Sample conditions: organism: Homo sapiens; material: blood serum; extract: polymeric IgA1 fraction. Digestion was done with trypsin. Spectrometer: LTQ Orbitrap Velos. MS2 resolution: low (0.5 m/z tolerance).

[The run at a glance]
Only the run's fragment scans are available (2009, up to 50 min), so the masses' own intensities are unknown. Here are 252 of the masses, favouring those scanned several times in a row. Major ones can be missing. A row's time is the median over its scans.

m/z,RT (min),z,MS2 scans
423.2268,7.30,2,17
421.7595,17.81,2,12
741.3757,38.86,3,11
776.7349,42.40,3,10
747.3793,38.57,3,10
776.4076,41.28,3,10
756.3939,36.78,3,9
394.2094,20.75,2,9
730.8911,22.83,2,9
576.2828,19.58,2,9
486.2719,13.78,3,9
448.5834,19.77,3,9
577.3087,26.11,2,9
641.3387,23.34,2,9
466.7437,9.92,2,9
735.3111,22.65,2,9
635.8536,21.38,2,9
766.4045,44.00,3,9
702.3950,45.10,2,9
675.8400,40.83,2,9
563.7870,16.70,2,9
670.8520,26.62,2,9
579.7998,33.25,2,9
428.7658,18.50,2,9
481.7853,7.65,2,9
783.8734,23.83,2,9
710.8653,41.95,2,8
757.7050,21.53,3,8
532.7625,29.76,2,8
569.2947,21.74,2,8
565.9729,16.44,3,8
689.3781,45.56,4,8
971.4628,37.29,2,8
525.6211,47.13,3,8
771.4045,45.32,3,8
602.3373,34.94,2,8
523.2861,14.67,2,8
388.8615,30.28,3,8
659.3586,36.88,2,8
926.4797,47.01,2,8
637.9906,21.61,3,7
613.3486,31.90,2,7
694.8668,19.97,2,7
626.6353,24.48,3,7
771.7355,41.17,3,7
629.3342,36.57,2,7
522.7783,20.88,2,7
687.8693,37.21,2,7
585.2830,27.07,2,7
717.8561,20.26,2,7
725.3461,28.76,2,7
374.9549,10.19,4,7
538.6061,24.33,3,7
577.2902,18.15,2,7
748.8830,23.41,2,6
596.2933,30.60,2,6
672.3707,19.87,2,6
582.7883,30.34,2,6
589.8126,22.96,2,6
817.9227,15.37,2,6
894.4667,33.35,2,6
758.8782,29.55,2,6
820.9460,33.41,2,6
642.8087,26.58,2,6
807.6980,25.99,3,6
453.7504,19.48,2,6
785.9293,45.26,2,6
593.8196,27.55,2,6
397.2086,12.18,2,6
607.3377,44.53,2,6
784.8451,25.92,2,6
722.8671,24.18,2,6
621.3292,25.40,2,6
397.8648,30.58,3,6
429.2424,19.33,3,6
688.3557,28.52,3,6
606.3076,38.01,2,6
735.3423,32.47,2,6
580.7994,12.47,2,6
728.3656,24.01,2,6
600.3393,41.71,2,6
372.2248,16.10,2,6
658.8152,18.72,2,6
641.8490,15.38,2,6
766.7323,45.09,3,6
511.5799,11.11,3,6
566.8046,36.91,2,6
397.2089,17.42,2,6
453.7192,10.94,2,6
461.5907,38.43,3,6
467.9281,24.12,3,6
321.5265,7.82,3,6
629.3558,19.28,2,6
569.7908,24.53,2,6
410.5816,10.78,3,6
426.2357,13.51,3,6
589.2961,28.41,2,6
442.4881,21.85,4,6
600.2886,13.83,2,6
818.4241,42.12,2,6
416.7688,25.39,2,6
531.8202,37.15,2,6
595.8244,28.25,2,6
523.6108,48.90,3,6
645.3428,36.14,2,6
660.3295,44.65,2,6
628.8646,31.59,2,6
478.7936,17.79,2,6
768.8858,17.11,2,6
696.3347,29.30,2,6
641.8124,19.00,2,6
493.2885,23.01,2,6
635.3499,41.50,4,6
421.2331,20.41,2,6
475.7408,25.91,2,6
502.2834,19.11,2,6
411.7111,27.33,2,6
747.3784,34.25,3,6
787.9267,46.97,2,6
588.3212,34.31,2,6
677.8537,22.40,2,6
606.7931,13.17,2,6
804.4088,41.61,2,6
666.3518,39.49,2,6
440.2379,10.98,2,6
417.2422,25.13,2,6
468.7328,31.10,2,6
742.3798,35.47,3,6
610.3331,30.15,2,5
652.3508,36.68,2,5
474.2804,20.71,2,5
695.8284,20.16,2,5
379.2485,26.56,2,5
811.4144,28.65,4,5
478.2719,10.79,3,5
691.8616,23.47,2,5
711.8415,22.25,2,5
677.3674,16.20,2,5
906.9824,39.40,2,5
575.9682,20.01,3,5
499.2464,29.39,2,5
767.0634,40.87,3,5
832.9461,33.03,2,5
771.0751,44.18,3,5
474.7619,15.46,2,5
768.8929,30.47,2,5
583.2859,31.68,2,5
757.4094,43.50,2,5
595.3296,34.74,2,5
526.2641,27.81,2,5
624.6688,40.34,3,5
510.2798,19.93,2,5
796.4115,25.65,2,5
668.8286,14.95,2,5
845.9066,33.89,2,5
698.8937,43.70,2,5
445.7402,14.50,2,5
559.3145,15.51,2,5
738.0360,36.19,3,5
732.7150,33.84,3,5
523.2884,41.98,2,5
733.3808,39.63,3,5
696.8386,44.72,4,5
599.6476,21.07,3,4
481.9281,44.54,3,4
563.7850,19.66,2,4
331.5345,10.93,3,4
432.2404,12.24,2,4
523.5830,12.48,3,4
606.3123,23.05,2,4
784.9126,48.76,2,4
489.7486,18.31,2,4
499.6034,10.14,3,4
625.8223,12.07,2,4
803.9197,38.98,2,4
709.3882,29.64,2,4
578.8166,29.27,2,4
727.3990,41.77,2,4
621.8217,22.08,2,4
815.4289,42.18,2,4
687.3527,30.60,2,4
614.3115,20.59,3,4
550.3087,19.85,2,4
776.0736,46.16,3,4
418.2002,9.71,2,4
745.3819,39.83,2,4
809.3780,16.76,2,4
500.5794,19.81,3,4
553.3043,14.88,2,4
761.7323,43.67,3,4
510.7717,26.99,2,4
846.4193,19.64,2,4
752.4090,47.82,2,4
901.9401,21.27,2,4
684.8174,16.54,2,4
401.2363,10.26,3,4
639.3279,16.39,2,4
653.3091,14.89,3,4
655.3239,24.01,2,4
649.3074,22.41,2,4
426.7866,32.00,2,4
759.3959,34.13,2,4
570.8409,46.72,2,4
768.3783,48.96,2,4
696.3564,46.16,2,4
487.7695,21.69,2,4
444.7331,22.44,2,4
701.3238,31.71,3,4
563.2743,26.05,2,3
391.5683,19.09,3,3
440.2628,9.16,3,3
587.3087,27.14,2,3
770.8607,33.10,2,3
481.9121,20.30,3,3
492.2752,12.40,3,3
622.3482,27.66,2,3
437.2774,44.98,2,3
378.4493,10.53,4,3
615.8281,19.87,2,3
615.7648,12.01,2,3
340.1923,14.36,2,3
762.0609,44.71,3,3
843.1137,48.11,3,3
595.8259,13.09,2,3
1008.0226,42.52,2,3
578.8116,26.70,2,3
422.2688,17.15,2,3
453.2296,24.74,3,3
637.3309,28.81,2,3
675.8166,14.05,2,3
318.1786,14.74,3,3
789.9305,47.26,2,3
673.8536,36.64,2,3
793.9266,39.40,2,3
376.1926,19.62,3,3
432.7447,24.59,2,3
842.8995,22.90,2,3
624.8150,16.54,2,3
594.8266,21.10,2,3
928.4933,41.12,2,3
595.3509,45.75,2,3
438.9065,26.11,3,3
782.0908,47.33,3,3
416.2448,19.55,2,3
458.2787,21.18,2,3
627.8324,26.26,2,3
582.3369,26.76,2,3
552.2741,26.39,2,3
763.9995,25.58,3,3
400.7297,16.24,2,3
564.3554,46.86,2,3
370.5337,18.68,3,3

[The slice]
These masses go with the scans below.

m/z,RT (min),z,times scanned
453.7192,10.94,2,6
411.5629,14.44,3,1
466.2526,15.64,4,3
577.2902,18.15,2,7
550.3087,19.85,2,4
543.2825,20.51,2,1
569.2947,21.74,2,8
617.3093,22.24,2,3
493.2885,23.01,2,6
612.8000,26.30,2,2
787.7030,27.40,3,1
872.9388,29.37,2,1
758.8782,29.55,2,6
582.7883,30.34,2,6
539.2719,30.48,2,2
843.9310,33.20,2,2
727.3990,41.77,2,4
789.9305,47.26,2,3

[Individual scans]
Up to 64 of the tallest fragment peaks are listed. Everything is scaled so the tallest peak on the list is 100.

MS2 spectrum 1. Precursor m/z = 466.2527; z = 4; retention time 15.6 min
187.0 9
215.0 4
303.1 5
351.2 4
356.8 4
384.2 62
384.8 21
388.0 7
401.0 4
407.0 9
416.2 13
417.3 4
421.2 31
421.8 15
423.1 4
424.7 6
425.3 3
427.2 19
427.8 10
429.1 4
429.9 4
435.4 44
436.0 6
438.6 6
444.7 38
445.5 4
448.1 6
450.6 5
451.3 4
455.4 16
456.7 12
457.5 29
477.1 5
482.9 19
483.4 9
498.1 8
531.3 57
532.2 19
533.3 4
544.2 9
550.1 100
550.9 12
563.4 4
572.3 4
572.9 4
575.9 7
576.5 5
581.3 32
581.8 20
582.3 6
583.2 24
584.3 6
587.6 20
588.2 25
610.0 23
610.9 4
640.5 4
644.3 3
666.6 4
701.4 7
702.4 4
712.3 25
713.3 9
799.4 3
Candidate sequences:
1. TLRPDESKPHGIDIQR (confident)
Fragment assignments: [(550.1, "y14^3+"), (384.2, "y10^3+"), (531.3, "y4"), (444.7, "b12^3+"), (581.3, "b10^2+"), (712.3, "b6"), (583.2, "b5"), (610.0, "b11^2+"), (455.4, "b8-18^2+"), (416.2, "y3"), (713.3, "b6 iso1"), (407.0, "b11^3+"), (187.0, "a2"), (575.9, "y10^2+"), (701.4, "y6"), (584.3, "b5 iso1"), (303.1, "y2"), (640.5, "y11^2+"), (215.0, "b2"), (702.4, "y6 iso1"), (666.6, "b12^2+"), (417.3, "y3 iso1"), (644.3, "y5"), (799.4, "b7")]

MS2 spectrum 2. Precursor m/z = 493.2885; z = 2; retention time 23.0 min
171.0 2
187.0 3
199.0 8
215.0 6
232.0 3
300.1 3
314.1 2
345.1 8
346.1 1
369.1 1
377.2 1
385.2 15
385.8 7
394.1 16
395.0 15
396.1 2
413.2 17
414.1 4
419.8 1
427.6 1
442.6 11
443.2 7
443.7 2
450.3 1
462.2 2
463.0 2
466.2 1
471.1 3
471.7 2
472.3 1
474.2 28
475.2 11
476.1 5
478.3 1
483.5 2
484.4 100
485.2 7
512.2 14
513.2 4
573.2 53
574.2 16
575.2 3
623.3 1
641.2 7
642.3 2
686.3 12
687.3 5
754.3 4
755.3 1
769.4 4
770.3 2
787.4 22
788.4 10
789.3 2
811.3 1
Candidate sequences: no peptide assigned

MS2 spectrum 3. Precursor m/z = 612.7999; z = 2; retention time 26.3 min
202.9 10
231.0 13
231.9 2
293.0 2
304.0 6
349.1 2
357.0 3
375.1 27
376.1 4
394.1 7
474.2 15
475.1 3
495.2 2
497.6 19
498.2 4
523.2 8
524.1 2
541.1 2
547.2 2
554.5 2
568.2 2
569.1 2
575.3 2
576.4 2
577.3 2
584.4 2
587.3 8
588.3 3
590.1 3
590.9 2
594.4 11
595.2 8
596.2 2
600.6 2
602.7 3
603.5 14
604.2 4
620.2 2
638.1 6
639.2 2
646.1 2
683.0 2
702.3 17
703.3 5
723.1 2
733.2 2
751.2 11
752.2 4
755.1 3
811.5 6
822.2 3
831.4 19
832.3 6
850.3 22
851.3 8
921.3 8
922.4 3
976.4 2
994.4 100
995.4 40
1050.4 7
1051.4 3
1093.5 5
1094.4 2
Candidate sequences:
1. MVYEDLVAER (confident)
Fragment assignments: [(994.4, "y8"), (995.4, "y8 iso1"), (375.1, "y3"), (850.3, "b7"), (497.6, "y8^2+"), (831.4, "y7"), (702.3, "y6"), (474.2, "y4"), (603.5, "precursor-18^2+"), (231.0, "b2"), (751.2, "b6"), (202.9, "a2"), (523.2, "b4"), (921.3, "b8"), (851.3, "b7 iso1"), (587.3, "y5"), (1050.4, "b9"), (394.1, "b3"), (638.1, "b5"), (304.0, "y2"), (1093.5, "y9"), (703.3, "y6 iso1"), (752.2, "b6 iso1"), (922.4, "b8 iso1"), (1051.4, "b9 iso1"), (475.1, "y4 iso1"), (588.3, "y5 iso1"), (547.2, "y9^2+"), (639.2, "b5 iso1"), (495.2, "a4"), (524.1, "b4 iso1"), (1094.4, "y9 iso1"), (733.2, "b6-18"), (620.2, "b5-18"), (976.4, "y8-18")]

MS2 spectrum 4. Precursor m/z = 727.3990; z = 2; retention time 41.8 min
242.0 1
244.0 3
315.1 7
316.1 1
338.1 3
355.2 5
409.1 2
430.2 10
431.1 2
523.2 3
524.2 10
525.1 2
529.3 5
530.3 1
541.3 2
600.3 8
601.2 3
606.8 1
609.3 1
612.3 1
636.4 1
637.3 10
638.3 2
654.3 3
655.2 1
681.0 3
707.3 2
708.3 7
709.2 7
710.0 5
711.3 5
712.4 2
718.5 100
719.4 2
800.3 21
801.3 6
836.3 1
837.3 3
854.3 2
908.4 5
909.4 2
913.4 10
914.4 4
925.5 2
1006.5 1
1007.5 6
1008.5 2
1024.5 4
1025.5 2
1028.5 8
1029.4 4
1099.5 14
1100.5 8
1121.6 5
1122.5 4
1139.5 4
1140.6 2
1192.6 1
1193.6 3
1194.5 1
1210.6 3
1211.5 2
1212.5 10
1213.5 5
Candidate sequences:
1. QLIADLAEAVDAPK (confident)
Fragment assignments: [(718.5, "precursor-18^2+"), (800.3, "y8"), (1099.5, "y11"), (637.3, "b6-17"), (524.2, "b5-17"), (430.2, "y4"), (1212.5, "y12"), (913.4, "y9"), (600.3, "y6"), (1028.5, "y10"), (1100.5, "y11 iso1"), (708.3, "b7-17"), (315.1, "y3"), (1007.5, "b10-17"), (801.3, "y8 iso1"), (1121.6, "b11-18"), (529.3, "y5"), (355.2, "b3"), (1213.5, "y12 iso1"), (711.3, "y7-18"), (908.4, "b9-17"), (914.4, "y9 iso1"), (1024.5, "b10"), (1029.4, "y10 iso1"), (1139.5, "b11"), (1210.6, "b12"), (654.3, "b6"), (523.2, "b5-18"), (837.3, "b8-17"), (244.0, "y2"), (1193.6, "b12-17"), (338.1, "b3-17"), (601.2, "y6 iso1"), (707.3, "b7-18"), (1211.5, "b12 iso1"), (525.1, "b5-17 iso1"), (638.3, "b6-17 iso1"), (925.5, "b9"), (1140.6, "b11 iso1"), (1008.5, "b10-17 iso1"), (1025.5, "b10 iso1"), (409.1, "b4-17"), (431.1, "y4 iso1"), (909.4, "b9-17 iso1"), (1192.6, "b12-18"), (1006.5, "b10-18"), (636.4, "b6-18"), (655.2, "b6 iso1"), (530.3, "y5 iso1")]

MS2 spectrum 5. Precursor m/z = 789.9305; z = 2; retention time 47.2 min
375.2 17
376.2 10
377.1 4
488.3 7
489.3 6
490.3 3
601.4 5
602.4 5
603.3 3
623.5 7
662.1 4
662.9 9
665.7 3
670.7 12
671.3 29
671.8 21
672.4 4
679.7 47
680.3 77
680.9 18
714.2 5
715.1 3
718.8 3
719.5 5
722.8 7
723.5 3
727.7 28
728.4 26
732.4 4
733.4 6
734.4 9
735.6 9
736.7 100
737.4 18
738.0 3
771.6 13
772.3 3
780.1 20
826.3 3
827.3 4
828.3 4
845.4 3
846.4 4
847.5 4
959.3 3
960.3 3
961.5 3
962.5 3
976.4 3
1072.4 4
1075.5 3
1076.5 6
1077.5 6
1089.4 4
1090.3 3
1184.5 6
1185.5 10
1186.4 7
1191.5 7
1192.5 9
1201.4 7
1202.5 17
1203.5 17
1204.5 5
Candidate sequences: no reliable match

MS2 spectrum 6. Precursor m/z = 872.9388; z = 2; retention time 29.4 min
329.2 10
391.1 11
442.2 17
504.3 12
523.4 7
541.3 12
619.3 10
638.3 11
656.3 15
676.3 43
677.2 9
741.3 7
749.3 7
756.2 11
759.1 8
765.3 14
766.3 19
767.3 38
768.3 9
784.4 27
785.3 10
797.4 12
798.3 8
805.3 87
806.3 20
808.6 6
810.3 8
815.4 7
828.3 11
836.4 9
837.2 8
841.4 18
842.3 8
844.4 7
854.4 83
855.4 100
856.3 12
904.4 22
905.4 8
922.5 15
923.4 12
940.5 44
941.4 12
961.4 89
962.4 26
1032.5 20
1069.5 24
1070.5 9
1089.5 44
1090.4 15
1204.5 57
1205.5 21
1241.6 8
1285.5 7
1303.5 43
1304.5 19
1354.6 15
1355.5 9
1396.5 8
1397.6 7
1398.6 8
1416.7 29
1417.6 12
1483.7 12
Candidate sequences:
1. NTIIVDGAGVEGDIESR (confident)
Fragment assignments: [(961.4, "y9"), (805.3, "y7"), (1204.5, "y12"), (940.5, "b10"), (1089.5, "y11"), (1303.5, "y13"), (676.3, "y6"), (767.3, "b8-17"), (1416.7, "y14"), (784.4, "b8"), (962.4, "y9 iso1"), (1069.5, "b11"), (904.4, "y8"), (1205.5, "y12 iso1"), (1032.5, "y10"), (806.3, "y7 iso1"), (1304.5, "y13 iso1"), (841.4, "b9"), (442.2, "b4"), (922.5, "b10-18"), (1090.4, "y11 iso1"), (656.3, "b6"), (1354.6, "b14"), (765.3, "y15^2+"), (1483.7, "b15"), (541.3, "b5"), (504.3, "y4"), (1417.6, "y14 iso1"), (941.4, "b10 iso1"), (391.1, "y3"), (638.3, "b6-18"), (619.3, "y5"), (329.2, "b3"), (785.3, "b8 iso1"), (1355.5, "b14 iso1"), (1070.5, "b11 iso1"), (677.2, "y6 iso1"), (768.3, "b8-17 iso1"), (1241.6, "b13"), (905.4, "y8 iso1"), (842.3, "b9 iso1"), (523.4, "b5-18"), (1285.5, "y13-18")]

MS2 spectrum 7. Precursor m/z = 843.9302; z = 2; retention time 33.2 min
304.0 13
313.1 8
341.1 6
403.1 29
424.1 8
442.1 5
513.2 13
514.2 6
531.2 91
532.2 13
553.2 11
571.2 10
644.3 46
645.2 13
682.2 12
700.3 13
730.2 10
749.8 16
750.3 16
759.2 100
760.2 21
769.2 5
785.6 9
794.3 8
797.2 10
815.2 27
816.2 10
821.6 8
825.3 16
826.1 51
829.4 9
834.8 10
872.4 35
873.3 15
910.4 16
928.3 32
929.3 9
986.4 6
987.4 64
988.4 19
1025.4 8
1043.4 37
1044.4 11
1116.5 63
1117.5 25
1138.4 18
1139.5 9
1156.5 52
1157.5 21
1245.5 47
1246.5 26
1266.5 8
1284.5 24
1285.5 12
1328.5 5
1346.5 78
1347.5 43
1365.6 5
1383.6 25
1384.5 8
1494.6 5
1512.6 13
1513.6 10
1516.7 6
Candidate sequences:
1. VAGLTEEDLDIQVER (confident)
Fragment assignments: [(759.2, "y6"), (531.2, "y4"), (1346.5, "y11"), (987.4, "y8"), (1116.5, "y9"), (1156.5, "b11"), (1245.5, "y10"), (644.3, "y5"), (1347.5, "y11 iso1"), (1043.4, "b10"), (872.4, "y7"), (928.3, "b9"), (403.1, "y3"), (815.2, "b8"), (1246.5, "y10 iso1"), (1383.6, "b13"), (1117.5, "y9 iso1"), (1284.5, "b12"), (1157.5, "b11 iso1"), (760.2, "y6 iso1"), (988.4, "y8 iso1"), (1138.4, "b11-18"), (910.4, "b9-18"), (749.8, "y13-18^2+"), (873.3, "y7 iso1"), (1512.6, "b14"), (532.2, "y4 iso1"), (304.0, "y2"), (645.2, "y5 iso1"), (513.2, "y4-18"), (700.3, "b7"), (1285.5, "b12 iso1"), (682.2, "b7-18"), (1044.4, "b10 iso1"), (553.2, "b6-18"), (797.2, "b8-18"), (1513.6, "b14 iso1"), (816.2, "b8 iso1"), (571.2, "b6"), (834.8, "precursor-18^2+"), (730.2, "y12^2+"), (929.3, "b9 iso1"), (1139.5, "b11-18 iso1"), (794.3, "y14^2+"), (1266.5, "b12-18"), (313.1, "a4"), (424.1, "b5-18"), (1025.4, "b10-18"), (1384.5, "b13 iso1"), (341.1, "b4"), (1516.7, "y13"), (1494.6, "b14-18"), (1365.6, "b13-18"), (1328.5, "y11-18"), (442.1, "b5")]

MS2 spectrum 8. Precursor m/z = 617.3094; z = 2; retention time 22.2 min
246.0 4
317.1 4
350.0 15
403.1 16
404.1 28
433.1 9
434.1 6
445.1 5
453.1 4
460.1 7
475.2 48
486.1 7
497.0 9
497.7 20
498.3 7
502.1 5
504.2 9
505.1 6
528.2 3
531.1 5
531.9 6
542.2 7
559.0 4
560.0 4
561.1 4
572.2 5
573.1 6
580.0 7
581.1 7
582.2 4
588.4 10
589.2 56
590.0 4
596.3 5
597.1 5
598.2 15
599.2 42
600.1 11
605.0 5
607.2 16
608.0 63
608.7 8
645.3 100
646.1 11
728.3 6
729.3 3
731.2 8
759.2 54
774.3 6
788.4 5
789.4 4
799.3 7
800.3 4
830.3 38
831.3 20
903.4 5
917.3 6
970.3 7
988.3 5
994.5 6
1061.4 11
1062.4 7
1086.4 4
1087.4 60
Candidate sequences:
1. [Gln->pyro-Glu]-QQYGEGIASAVK (confident)
Fragment assignments: [(645.3, "y7"), (608.0, "precursor-18^2+"), (1087.4, "b11"), (589.2, "b5"), (759.2, "b7"), (475.2, "y5"), (830.3, "b8"), (404.1, "y4"), (831.3, "y9"), (497.7, "y10^2+"), (403.1, "b3"), (588.4, "y6"), (731.2, "a7"), (970.3, "b10-18"), (460.1, "b4"), (994.5, "y10"), (774.3, "y8"), (917.3, "b9"), (988.3, "b10"), (572.2, "b5-17"), (317.1, "y3"), (246.0, "y2"), (590.0, "b5 iso1")]

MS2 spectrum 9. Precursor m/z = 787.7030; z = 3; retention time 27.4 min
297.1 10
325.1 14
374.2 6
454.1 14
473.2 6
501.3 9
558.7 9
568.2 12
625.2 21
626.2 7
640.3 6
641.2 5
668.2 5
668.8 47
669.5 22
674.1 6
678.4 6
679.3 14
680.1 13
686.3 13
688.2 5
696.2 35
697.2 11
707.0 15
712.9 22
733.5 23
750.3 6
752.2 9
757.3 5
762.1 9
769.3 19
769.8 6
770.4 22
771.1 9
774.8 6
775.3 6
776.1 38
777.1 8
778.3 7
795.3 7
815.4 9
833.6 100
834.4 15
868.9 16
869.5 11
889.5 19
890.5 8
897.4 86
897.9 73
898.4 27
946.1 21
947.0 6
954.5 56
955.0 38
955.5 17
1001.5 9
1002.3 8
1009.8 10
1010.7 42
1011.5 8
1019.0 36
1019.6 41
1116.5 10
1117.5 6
Candidate sequences:
1. [Gln->pyro-Glu]-QNVENGAVTEGYDADREEIIR (confident)
Fragment assignments: [(833.6, "y14^2+"), (897.4, "y16^2+"), (954.5, "y17^2+"), (668.8, "y11^2+"), (1019.0, "y18^2+"), (696.2, "b7"), (733.5, "y12^2+"), (712.9, "y19^3+"), (625.2, "b6"), (868.9, "y15^2+"), (454.1, "b4"), (679.3, "b7-17"), (325.1, "b3"), (568.2, "b5"), (697.2, "b7 iso1"), (297.1, "a3"), (1116.5, "y9"), (1001.5, "y8"), (501.3, "y8^2+"), (815.4, "y6"), (558.7, "y9^2+"), (626.2, "b6 iso1"), (795.3, "b8"), (640.3, "y10^2+"), (1117.5, "y9 iso1"), (774.8, "y13-18^2+"), (678.4, "b7-18"), (668.2, "a7")]

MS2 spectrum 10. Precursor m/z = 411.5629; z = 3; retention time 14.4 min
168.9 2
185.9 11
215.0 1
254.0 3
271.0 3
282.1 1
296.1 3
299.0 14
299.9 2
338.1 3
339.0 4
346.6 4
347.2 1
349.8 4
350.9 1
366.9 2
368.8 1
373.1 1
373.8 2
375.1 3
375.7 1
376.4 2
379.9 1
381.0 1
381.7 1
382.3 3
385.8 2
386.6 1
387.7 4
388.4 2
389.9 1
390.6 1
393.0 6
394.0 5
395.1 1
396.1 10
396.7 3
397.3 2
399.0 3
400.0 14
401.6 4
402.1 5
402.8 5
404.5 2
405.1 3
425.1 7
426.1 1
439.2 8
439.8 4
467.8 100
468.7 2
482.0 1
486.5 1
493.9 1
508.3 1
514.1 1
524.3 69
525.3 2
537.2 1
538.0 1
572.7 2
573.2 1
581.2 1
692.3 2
Candidate sequences:
1. ANIGKPQVSYR (confident)
Fragment assignments: [(467.8, "y8^2+"), (524.3, "y9^2+ or y4"), (299.0, "b3"), (185.9, "b2"), (396.1, "b8-18^2+ or b8-17^2+"), (425.1, "y3"), (339.0, "b4-17"), (271.0, "a3"), (375.1, "y6^2+"), (426.1, "y3 iso1")]

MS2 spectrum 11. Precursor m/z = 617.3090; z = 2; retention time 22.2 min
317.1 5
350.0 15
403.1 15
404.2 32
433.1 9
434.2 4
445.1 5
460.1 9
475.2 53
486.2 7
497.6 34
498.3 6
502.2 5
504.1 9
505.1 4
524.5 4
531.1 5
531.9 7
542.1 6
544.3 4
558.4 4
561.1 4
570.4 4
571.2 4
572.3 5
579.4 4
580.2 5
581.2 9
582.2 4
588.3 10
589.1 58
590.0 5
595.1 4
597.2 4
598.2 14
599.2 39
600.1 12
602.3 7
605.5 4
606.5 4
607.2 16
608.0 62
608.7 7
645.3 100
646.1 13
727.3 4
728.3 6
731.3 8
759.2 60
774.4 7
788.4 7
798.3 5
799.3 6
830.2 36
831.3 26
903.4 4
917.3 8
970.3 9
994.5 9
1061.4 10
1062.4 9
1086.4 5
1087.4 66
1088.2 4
The same precursor as scan 8 and at about the same time. Shared peaks include that scan's y4, y5, y6, y7, y8, y9, y10 and y10^2+.
Candidate sequences:
1. [Gln->pyro-Glu]-QQYGEGIASAVK (confident)
Fragment assignments: [(645.3, "y7"), (1087.4, "b11"), (608.0, "precursor-18^2+"), (759.2, "b7"), (589.1, "b5"), (475.2, "y5"), (830.2, "b8"), (497.6, "y10^2+"), (404.2, "y4"), (831.3, "y9"), (403.1, "b3"), (588.3, "y6"), (460.1, "b4"), (970.3, "b10-18"), (994.5, "y10"), (917.3, "b9"), (731.3, "a7"), (774.4, "y8"), (590.0, "b5 iso1"), (317.1, "y3"), (561.1, "a5"), (1088.2, "b11 iso1")]

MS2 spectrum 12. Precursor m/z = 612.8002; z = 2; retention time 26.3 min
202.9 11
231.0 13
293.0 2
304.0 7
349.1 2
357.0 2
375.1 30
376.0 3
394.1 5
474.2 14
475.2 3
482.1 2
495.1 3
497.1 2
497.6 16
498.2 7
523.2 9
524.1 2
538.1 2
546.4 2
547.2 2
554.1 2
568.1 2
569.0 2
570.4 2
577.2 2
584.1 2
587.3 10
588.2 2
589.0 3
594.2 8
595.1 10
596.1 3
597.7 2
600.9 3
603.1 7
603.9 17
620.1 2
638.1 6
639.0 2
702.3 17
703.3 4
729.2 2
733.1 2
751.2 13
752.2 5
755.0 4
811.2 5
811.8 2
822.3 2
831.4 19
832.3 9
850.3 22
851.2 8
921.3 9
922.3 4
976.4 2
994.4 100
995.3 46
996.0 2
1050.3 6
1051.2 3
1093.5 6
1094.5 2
The same precursor as scan 3 and at about the same time. The peaks in common include scan 3's y3, y4, y5, y6, y7, y8, y8^2+ and y9.
Candidate sequences:
1. MVYEDLVAER (confident)
Fragment assignments: [(994.4, "y8"), (995.3, "y8 iso1"), (375.1, "y3"), (850.3, "b7"), (831.4, "y7"), (603.9, "precursor-18^2+"), (702.3, "y6"), (497.6, "y8^2+"), (474.2, "y4"), (751.2, "b6"), (231.0, "b2"), (202.9, "a2"), (587.3, "y5"), (921.3, "b8"), (523.2, "b4"), (851.2, "b7 iso1"), (304.0, "y2"), (638.1, "b5"), (1050.3, "b9"), (1093.5, "y9"), (394.1, "b3"), (752.2, "b6 iso1"), (703.3, "y6 iso1"), (922.3, "b8 iso1"), (1051.2, "b9 iso1"), (475.2, "y4 iso1"), (495.1, "a4"), (822.3, "a7"), (976.4, "y8-18"), (1094.5, "y9 iso1"), (524.1, "b4 iso1"), (620.1, "b5-18"), (588.2, "y5 iso1"), (639.0, "b5 iso1")]

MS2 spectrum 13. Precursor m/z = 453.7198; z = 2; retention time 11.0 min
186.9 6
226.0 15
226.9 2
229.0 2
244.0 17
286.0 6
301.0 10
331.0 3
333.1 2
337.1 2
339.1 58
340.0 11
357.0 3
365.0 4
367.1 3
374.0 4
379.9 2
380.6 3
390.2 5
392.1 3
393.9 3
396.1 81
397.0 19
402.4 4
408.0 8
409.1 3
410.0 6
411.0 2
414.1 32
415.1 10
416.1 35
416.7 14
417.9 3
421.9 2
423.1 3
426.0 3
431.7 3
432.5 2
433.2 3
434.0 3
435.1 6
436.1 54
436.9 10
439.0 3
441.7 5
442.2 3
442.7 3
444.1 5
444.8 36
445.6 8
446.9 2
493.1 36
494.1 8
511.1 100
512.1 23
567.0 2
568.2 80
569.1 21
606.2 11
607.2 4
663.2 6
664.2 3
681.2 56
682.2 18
Candidate sequences: no confident match

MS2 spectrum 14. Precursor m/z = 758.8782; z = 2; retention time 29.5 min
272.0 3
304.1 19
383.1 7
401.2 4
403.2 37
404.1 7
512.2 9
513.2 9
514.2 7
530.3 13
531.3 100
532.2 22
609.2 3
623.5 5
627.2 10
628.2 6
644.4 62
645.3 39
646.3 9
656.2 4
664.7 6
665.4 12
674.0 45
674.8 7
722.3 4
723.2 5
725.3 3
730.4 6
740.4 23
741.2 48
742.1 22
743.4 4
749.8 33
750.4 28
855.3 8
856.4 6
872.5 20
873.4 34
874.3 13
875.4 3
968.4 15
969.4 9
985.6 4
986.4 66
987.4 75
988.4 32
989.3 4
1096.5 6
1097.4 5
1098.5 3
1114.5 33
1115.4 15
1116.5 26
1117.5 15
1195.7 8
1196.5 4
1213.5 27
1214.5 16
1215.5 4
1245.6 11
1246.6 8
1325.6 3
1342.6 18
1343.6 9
Relative to scan 7, this peptide measures about 170.10 Da lighter. Shared peaks include scan 7's y2, y3, y4, y5, y7, y8, y9 and y10. Moved by the same mass: that scan's b5 to 272.0 (b3 here), b6 to 401.2 (b4 here), b7 to 530.3 (b5 here), b10 to 873.4 (b8 here), b11 to 986.4 (b9 here).
Candidate sequences:
1. GLTEEDLDIQVER (confident)
Fragment assignments: [(531.3, "y4"), (987.4, "y8"), (986.4, "b9"), (644.4, "y5"), (674.0, "y11^2+"), (403.2, "y3"), (873.4, "b8"), (1114.5, "b10"), (749.8, "precursor-18^2+"), (988.4, "y8 iso1"), (1213.5, "b11"), (1116.5, "y9"), (740.4, "b7-18"), (532.2, "y4 iso1"), (872.5, "y7"), (304.1, "y2"), (1342.6, "b12"), (1214.5, "b11 iso1"), (1115.4, "b10 iso1"), (968.4, "b9-18"), (1117.5, "y9 iso1"), (530.3, "b5"), (874.3, "b8 iso1"), (1245.6, "y10"), (627.2, "b6-18"), (1343.6, "b12 iso1"), (513.2, "y4-18 or b5-17"), (512.2, "b5-18"), (969.4, "b9-18 iso1"), (855.3, "b8-18"), (1195.7, "b11-18"), (1246.6, "y10 iso1"), (383.1, "b4-18"), (404.1, "y3 iso1"), (1096.5, "b10-18"), (623.5, "y10^2+"), (401.2, "b4"), (272.0, "b3"), (1325.6, "b12-17")]

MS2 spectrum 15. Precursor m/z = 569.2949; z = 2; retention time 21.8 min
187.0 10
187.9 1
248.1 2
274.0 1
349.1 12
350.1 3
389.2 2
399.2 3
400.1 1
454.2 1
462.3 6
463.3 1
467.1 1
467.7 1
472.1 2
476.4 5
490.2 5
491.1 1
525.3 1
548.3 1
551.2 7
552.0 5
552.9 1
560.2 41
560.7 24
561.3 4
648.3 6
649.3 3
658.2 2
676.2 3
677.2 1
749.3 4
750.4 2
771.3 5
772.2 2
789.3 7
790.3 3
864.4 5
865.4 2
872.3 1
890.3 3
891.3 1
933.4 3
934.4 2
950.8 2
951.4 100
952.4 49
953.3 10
Candidate sequences:
1. SVSDTWITTK (confident)
Fragment assignments: [(951.4, "y8"), (952.4, "y8 iso1"), (560.2, "precursor-18^2+"), (349.1, "y3"), (187.0, "b2"), (789.3, "b7"), (648.3, "y5"), (462.3, "y4"), (864.4, "y7"), (771.3, "b7-18"), (476.4, "y8^2+"), (490.2, "b5"), (749.3, "y6"), (676.2, "b6"), (933.4, "y8-18"), (790.3, "b7 iso1"), (649.3, "y5 iso1"), (890.3, "b8"), (350.1, "y3 iso1"), (865.4, "y7 iso1"), (772.2, "b7-18 iso1"), (389.2, "b4"), (750.4, "y6 iso1"), (248.1, "y2"), (891.3, "b8 iso1"), (463.3, "y4 iso1"), (491.1, "b5 iso1"), (677.2, "b6 iso1")]

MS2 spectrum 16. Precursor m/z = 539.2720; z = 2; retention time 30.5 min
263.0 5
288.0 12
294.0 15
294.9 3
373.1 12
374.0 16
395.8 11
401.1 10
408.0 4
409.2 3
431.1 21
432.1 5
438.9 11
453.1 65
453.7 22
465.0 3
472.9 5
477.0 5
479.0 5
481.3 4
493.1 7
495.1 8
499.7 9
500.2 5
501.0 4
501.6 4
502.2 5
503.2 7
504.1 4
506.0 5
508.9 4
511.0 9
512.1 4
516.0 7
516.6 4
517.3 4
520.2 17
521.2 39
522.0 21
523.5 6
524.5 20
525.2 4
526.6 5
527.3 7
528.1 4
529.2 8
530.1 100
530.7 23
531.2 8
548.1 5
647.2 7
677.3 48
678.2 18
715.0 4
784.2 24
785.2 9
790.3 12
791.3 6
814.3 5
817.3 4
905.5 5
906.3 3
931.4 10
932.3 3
Candidate sequences:
1. GDDLFVHFK (confident)
Fragment assignments: [(453.1, "y7^2+"), (677.3, "y5"), (784.2, "b7"), (431.1, "y3"), (678.2, "y5 iso1"), (294.0, "y2"), (288.0, "b3"), (790.3, "y6"), (373.1, "a4"), (395.8, "y6^2+"), (401.1, "b4"), (931.4, "b8"), (785.2, "b7 iso1"), (647.2, "b6"), (791.3, "y6 iso1"), (432.1, "y3 iso1"), (548.1, "b5"), (932.3, "b8 iso1")]

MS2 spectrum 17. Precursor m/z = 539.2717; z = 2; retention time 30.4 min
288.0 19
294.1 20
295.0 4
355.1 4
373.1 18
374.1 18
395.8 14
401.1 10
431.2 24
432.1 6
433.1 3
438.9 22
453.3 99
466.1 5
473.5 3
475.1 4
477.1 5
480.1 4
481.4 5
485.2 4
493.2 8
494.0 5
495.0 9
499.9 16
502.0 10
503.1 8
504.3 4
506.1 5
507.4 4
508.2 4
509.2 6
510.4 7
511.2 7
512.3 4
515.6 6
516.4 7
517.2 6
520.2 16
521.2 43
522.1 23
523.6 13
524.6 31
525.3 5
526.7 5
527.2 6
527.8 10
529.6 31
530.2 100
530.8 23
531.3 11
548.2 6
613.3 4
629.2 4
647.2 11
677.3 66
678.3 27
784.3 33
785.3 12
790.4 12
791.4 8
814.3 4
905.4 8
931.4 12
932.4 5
Same precursor as scan 16 and at about the same time. The peaks in common include that scan's b7, b8, y2, y3, y5, y6, y6^2+ and y7^2+.
Candidate sequences:
1. GDDLFVHFK (confident)
Fragment assignments: [(453.3, "y7^2+"), (677.3, "y5"), (784.3, "b7"), (678.3, "y5 iso1"), (431.2, "y3"), (294.1, "y2"), (288.0, "b3"), (373.1, "a4"), (520.2, "a5"), (395.8, "y6^2+"), (790.4, "y6"), (931.4, "b8"), (785.3, "b7 iso1"), (647.2, "b6"), (401.1, "b4"), (791.4, "y6 iso1"), (905.4, "y7"), (548.2, "b5"), (432.1, "y3 iso1"), (932.4, "b8 iso1"), (629.2, "b6-18")]

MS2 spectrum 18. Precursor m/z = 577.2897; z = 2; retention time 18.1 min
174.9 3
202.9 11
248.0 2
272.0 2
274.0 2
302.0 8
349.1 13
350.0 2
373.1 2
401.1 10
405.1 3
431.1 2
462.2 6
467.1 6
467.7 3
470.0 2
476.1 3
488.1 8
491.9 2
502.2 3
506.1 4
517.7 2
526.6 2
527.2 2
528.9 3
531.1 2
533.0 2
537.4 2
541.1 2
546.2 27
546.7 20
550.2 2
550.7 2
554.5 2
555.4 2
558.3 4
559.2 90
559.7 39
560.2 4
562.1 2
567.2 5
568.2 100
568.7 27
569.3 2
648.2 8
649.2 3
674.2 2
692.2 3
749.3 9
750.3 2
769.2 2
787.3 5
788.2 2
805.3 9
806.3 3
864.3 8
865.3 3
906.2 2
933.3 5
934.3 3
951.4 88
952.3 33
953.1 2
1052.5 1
Candidate sequences:
1. TTSDTWITTK (confident)
Fragment assignments: [(568.2, "precursor-18^2+"), (951.4, "y8"), (952.3, "y8 iso1"), (349.1, "y3"), (202.9, "b2"), (749.3, "y6"), (805.3, "b7"), (488.1, "b5-18"), (648.2, "y5"), (864.3, "y7"), (462.2, "y4"), (933.3, "y8-18"), (787.3, "b7-18"), (506.1, "b5"), (405.1, "b4"), (692.2, "b6"), (865.3, "y7 iso1"), (174.9, "a2"), (476.1, "y8^2+"), (806.3, "b7 iso1"), (649.2, "y5 iso1"), (750.3, "y6 iso1"), (906.2, "b8"), (674.2, "b6-18"), (788.2, "b7-18 iso1"), (272.0, "b3-18"), (248.0, "y2"), (350.0, "y3 iso1")]

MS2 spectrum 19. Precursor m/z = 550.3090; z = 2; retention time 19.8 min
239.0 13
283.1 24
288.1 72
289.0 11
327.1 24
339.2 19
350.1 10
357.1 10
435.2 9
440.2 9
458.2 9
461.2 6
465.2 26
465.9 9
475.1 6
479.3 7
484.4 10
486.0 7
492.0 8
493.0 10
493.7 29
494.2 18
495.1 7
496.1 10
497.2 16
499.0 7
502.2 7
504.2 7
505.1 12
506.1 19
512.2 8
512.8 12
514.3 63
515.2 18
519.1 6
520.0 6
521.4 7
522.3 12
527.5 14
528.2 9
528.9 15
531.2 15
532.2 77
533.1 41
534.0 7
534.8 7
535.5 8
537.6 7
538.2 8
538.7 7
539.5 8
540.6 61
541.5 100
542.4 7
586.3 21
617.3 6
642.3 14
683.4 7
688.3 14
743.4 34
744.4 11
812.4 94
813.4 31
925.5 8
Candidate sequences:
1. ENITPSGLLR (probable)
Fragment assignments: [(541.5, "precursor-18^2+"), (812.4, "b8"), (288.1, "y2"), (743.4, "y7"), (813.4, "b8 iso1"), (339.2, "b3-18"), (642.3, "y6"), (744.4, "y7 iso1"), (357.1, "b3"), (458.2, "y4 or b4"), (440.2, "b4-18"), (538.2, "b5-17"), (925.5, "b9")]

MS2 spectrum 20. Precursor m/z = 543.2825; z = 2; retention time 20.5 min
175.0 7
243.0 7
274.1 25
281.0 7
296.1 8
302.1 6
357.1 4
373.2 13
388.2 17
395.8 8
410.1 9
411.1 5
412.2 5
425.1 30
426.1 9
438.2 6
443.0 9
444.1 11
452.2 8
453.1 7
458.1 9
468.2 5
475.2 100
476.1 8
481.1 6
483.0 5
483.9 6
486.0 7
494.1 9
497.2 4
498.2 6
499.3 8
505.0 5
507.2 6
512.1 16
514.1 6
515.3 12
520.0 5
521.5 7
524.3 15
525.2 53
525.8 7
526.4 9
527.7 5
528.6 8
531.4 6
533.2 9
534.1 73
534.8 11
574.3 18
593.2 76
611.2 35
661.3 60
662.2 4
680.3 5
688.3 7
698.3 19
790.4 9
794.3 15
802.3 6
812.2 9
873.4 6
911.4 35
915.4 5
Candidate sequences:
1. [Gln->pyro-Glu]-QALESVSNVR (confident)
Fragment assignments: [(475.2, "y4"), (593.2, "b6-18"), (534.1, "precursor-18^2+"), (661.3, "y6"), (611.2, "b6"), (911.4, "b9"), (425.1, "b4"), (274.1, "y2"), (698.3, "b7"), (574.3, "y5"), (388.2, "y3"), (512.1, "b5"), (794.3, "b8-18"), (812.2, "b8"), (426.1, "b4 iso1"), (458.1, "y4-17"), (790.4, "y7"), (494.1, "b5-18"), (452.2, "y8^2+"), (296.1, "b3"), (476.1, "y4 iso1"), (175.0, "y1"), (680.3, "b7-18"), (662.2, "y6 iso1")]

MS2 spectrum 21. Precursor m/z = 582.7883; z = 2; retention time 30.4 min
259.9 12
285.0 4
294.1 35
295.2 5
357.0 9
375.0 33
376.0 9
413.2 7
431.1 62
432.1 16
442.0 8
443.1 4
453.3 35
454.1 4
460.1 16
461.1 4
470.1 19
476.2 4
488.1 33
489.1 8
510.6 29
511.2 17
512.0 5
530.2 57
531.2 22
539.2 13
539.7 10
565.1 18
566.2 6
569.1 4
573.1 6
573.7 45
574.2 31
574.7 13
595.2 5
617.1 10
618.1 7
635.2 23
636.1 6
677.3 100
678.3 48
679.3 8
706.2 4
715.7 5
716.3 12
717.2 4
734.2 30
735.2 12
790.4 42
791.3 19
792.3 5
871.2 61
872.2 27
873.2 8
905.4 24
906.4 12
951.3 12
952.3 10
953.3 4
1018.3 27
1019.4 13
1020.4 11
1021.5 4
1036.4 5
Against scan 16, this peptide measures about 87.03 Da heavier. Recurring here: scan 16's y2, y3, y5, y6 and y7^2+. Shifted by that mass: scan 16's b3 to 375.0 (b4 here), b4 to 488.1 (b5 here), b5 to 635.2 (b6 here), b6 to 734.2 (b7 here), b7 to 871.2 (b8 here).
Candidate sequences:
1. SGDDLFVHFK (confident)
Fragment assignments: [(677.3, "y5"), (431.1, "y3"), (871.2, "b8"), (530.2, "y4"), (678.3, "y5 iso1"), (573.7, "precursor-18^2+"), (790.4, "y6"), (453.3, "y7^2+"), (294.1, "y2"), (488.1, "b5"), (375.0, "b4"), (734.2, "b7"), (510.6, "y8^2+"), (1018.3, "b9"), (872.2, "b8 iso1"), (905.4, "y7"), (635.2, "b6"), (531.2, "y4 iso1"), (791.3, "y6 iso1"), (470.1, "b5-18"), (432.1, "y3 iso1"), (460.1, "a5"), (539.2, "y9^2+"), (1019.4, "b9 iso1"), (716.3, "b7-18"), (906.4, "y7 iso1"), (259.9, "b3"), (735.2, "b7 iso1"), (1020.4, "y8"), (617.1, "b6-18"), (357.0, "b4-18"), (376.0, "b4 iso1"), (489.1, "b5 iso1"), (413.2, "y3-18"), (636.1, "b6 iso1"), (706.2, "a7"), (1021.5, "y8 iso1")]

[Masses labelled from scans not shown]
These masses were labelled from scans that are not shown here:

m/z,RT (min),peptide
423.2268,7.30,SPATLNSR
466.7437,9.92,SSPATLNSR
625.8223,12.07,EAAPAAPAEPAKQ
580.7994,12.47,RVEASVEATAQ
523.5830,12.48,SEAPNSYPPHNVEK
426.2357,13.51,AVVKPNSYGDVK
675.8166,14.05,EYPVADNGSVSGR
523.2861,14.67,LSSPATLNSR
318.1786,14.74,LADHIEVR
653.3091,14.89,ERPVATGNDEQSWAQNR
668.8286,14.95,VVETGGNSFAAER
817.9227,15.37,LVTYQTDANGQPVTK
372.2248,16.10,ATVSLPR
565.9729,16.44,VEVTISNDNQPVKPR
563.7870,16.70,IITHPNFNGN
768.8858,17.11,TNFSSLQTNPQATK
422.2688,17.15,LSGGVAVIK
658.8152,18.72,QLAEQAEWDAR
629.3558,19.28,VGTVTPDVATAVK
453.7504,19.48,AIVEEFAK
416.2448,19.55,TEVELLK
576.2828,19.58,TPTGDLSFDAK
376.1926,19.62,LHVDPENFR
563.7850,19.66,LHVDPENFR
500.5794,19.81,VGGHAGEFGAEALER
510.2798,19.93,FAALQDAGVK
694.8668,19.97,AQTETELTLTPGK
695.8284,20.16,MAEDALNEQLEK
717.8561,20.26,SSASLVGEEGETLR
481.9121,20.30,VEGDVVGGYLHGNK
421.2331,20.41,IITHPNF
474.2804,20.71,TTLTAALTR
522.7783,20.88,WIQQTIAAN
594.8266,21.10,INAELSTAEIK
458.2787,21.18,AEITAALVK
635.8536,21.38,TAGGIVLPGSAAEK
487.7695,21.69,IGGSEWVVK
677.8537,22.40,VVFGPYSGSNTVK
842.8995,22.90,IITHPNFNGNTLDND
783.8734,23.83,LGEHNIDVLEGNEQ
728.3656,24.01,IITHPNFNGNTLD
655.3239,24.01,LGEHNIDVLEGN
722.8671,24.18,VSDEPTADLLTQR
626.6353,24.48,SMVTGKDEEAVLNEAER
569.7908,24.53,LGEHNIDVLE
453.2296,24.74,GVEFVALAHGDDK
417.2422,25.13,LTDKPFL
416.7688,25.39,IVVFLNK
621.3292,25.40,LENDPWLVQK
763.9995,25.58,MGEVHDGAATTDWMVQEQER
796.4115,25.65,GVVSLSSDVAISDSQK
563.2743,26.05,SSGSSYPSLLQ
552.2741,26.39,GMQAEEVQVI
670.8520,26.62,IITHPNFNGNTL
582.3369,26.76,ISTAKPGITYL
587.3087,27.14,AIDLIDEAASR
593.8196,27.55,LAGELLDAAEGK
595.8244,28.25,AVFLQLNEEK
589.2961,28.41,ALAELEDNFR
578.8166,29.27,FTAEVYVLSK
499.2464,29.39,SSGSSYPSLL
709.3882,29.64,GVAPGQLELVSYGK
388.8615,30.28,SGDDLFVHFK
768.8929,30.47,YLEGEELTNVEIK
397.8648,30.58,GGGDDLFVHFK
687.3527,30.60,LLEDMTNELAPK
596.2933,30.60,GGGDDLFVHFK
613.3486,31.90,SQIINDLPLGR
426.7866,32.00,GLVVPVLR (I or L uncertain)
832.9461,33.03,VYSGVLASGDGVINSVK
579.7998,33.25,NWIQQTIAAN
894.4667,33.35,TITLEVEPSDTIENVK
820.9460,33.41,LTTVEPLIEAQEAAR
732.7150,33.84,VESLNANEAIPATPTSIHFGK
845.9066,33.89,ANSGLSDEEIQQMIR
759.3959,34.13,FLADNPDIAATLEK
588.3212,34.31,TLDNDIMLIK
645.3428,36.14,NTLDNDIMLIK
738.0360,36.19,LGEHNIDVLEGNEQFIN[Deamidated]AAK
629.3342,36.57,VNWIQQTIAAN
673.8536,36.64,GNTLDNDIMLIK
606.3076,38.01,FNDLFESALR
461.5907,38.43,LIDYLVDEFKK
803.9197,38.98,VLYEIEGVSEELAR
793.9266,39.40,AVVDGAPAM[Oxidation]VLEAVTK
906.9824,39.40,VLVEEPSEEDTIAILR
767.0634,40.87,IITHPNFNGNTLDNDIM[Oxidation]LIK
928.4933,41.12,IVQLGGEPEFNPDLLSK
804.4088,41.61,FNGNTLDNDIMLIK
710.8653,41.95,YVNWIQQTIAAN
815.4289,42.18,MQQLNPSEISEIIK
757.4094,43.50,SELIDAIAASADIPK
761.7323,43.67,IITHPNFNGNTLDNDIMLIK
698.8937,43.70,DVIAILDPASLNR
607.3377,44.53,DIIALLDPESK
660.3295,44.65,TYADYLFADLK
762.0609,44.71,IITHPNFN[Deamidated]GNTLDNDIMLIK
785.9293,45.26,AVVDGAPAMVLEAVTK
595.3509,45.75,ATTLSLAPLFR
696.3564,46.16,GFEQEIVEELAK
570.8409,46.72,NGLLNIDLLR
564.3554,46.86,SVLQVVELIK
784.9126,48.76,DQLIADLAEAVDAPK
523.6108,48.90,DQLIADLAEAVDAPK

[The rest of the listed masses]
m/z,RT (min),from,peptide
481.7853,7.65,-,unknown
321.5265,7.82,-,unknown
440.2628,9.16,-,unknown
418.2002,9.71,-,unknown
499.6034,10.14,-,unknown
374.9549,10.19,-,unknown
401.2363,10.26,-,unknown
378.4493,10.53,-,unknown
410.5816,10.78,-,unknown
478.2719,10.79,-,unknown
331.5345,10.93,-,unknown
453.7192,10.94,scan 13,unknown
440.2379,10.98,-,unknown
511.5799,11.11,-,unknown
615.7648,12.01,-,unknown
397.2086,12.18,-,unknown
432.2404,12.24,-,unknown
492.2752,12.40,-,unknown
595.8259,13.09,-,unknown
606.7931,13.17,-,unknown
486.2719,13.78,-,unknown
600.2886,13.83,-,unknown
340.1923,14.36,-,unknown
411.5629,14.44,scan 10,ANIGKPQVSYR
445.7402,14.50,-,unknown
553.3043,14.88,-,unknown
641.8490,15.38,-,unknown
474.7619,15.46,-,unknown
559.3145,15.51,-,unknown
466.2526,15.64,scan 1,TLRPDESKPHGIDIQR
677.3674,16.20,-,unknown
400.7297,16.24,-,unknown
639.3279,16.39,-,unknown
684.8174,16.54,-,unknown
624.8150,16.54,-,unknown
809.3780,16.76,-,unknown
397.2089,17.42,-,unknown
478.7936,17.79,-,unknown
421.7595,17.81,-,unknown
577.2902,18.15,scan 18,TTSDTWITTK
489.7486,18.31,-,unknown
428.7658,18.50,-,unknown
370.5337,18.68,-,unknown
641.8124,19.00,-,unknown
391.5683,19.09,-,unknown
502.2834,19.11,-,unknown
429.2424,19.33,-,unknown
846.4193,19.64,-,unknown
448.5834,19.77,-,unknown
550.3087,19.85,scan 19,ENITPSGLLR
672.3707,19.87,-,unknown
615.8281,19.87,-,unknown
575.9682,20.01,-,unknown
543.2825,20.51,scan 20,[Gln->pyro-Glu]-QALESVSNVR
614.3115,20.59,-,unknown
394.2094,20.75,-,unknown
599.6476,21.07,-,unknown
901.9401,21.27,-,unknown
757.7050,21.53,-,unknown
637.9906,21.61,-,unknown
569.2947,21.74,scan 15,SVSDTWITTK
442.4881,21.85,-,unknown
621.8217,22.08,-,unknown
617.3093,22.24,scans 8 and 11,[Gln->pyro-Glu]-QQYGEGIASAVK
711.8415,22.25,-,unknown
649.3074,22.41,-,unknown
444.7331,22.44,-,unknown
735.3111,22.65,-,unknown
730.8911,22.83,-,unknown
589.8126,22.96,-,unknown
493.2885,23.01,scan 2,unknown
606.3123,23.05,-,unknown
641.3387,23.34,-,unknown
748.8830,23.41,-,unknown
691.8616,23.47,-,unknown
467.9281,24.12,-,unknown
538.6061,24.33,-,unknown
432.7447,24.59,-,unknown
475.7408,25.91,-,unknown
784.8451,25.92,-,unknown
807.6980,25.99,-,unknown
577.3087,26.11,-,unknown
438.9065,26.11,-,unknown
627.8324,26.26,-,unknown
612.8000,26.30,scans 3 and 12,MVYEDLVAER
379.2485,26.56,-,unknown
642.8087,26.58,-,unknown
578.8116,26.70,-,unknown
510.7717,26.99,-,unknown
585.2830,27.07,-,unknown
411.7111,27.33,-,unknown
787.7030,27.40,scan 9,[Gln->pyro-Glu]-QNVENGAVTEGYDADREEIIR
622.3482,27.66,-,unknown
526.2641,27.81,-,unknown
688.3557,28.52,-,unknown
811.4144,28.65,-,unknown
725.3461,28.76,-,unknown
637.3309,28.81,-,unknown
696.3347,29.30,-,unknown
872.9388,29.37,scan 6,NTIIVDGAGVEGDIESR
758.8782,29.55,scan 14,GLTEEDLDIQVER
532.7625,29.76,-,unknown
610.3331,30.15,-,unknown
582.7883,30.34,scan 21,SGDDLFVHFK
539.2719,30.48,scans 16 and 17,GDDLFVHFK
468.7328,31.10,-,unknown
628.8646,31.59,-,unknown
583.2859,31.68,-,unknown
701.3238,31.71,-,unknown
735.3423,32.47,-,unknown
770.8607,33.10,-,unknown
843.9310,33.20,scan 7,VAGLTEEDLDIQVER
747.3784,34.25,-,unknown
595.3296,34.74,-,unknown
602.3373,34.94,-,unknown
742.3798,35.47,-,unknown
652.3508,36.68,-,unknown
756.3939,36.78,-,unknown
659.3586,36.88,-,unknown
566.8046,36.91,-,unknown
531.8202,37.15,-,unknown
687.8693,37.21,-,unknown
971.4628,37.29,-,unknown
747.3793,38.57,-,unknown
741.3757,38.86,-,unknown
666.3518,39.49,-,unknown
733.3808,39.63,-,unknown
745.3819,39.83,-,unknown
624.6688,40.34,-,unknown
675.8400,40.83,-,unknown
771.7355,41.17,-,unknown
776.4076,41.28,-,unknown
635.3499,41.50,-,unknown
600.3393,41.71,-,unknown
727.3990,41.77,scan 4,QLIADLAEAVDAPK
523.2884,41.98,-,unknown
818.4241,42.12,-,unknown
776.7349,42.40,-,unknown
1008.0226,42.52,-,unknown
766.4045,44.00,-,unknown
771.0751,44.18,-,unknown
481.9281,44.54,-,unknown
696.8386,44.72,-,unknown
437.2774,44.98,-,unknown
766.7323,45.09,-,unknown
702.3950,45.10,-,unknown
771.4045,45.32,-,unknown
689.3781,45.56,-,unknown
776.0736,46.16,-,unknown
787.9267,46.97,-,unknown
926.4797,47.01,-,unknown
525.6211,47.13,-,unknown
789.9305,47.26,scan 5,unknown
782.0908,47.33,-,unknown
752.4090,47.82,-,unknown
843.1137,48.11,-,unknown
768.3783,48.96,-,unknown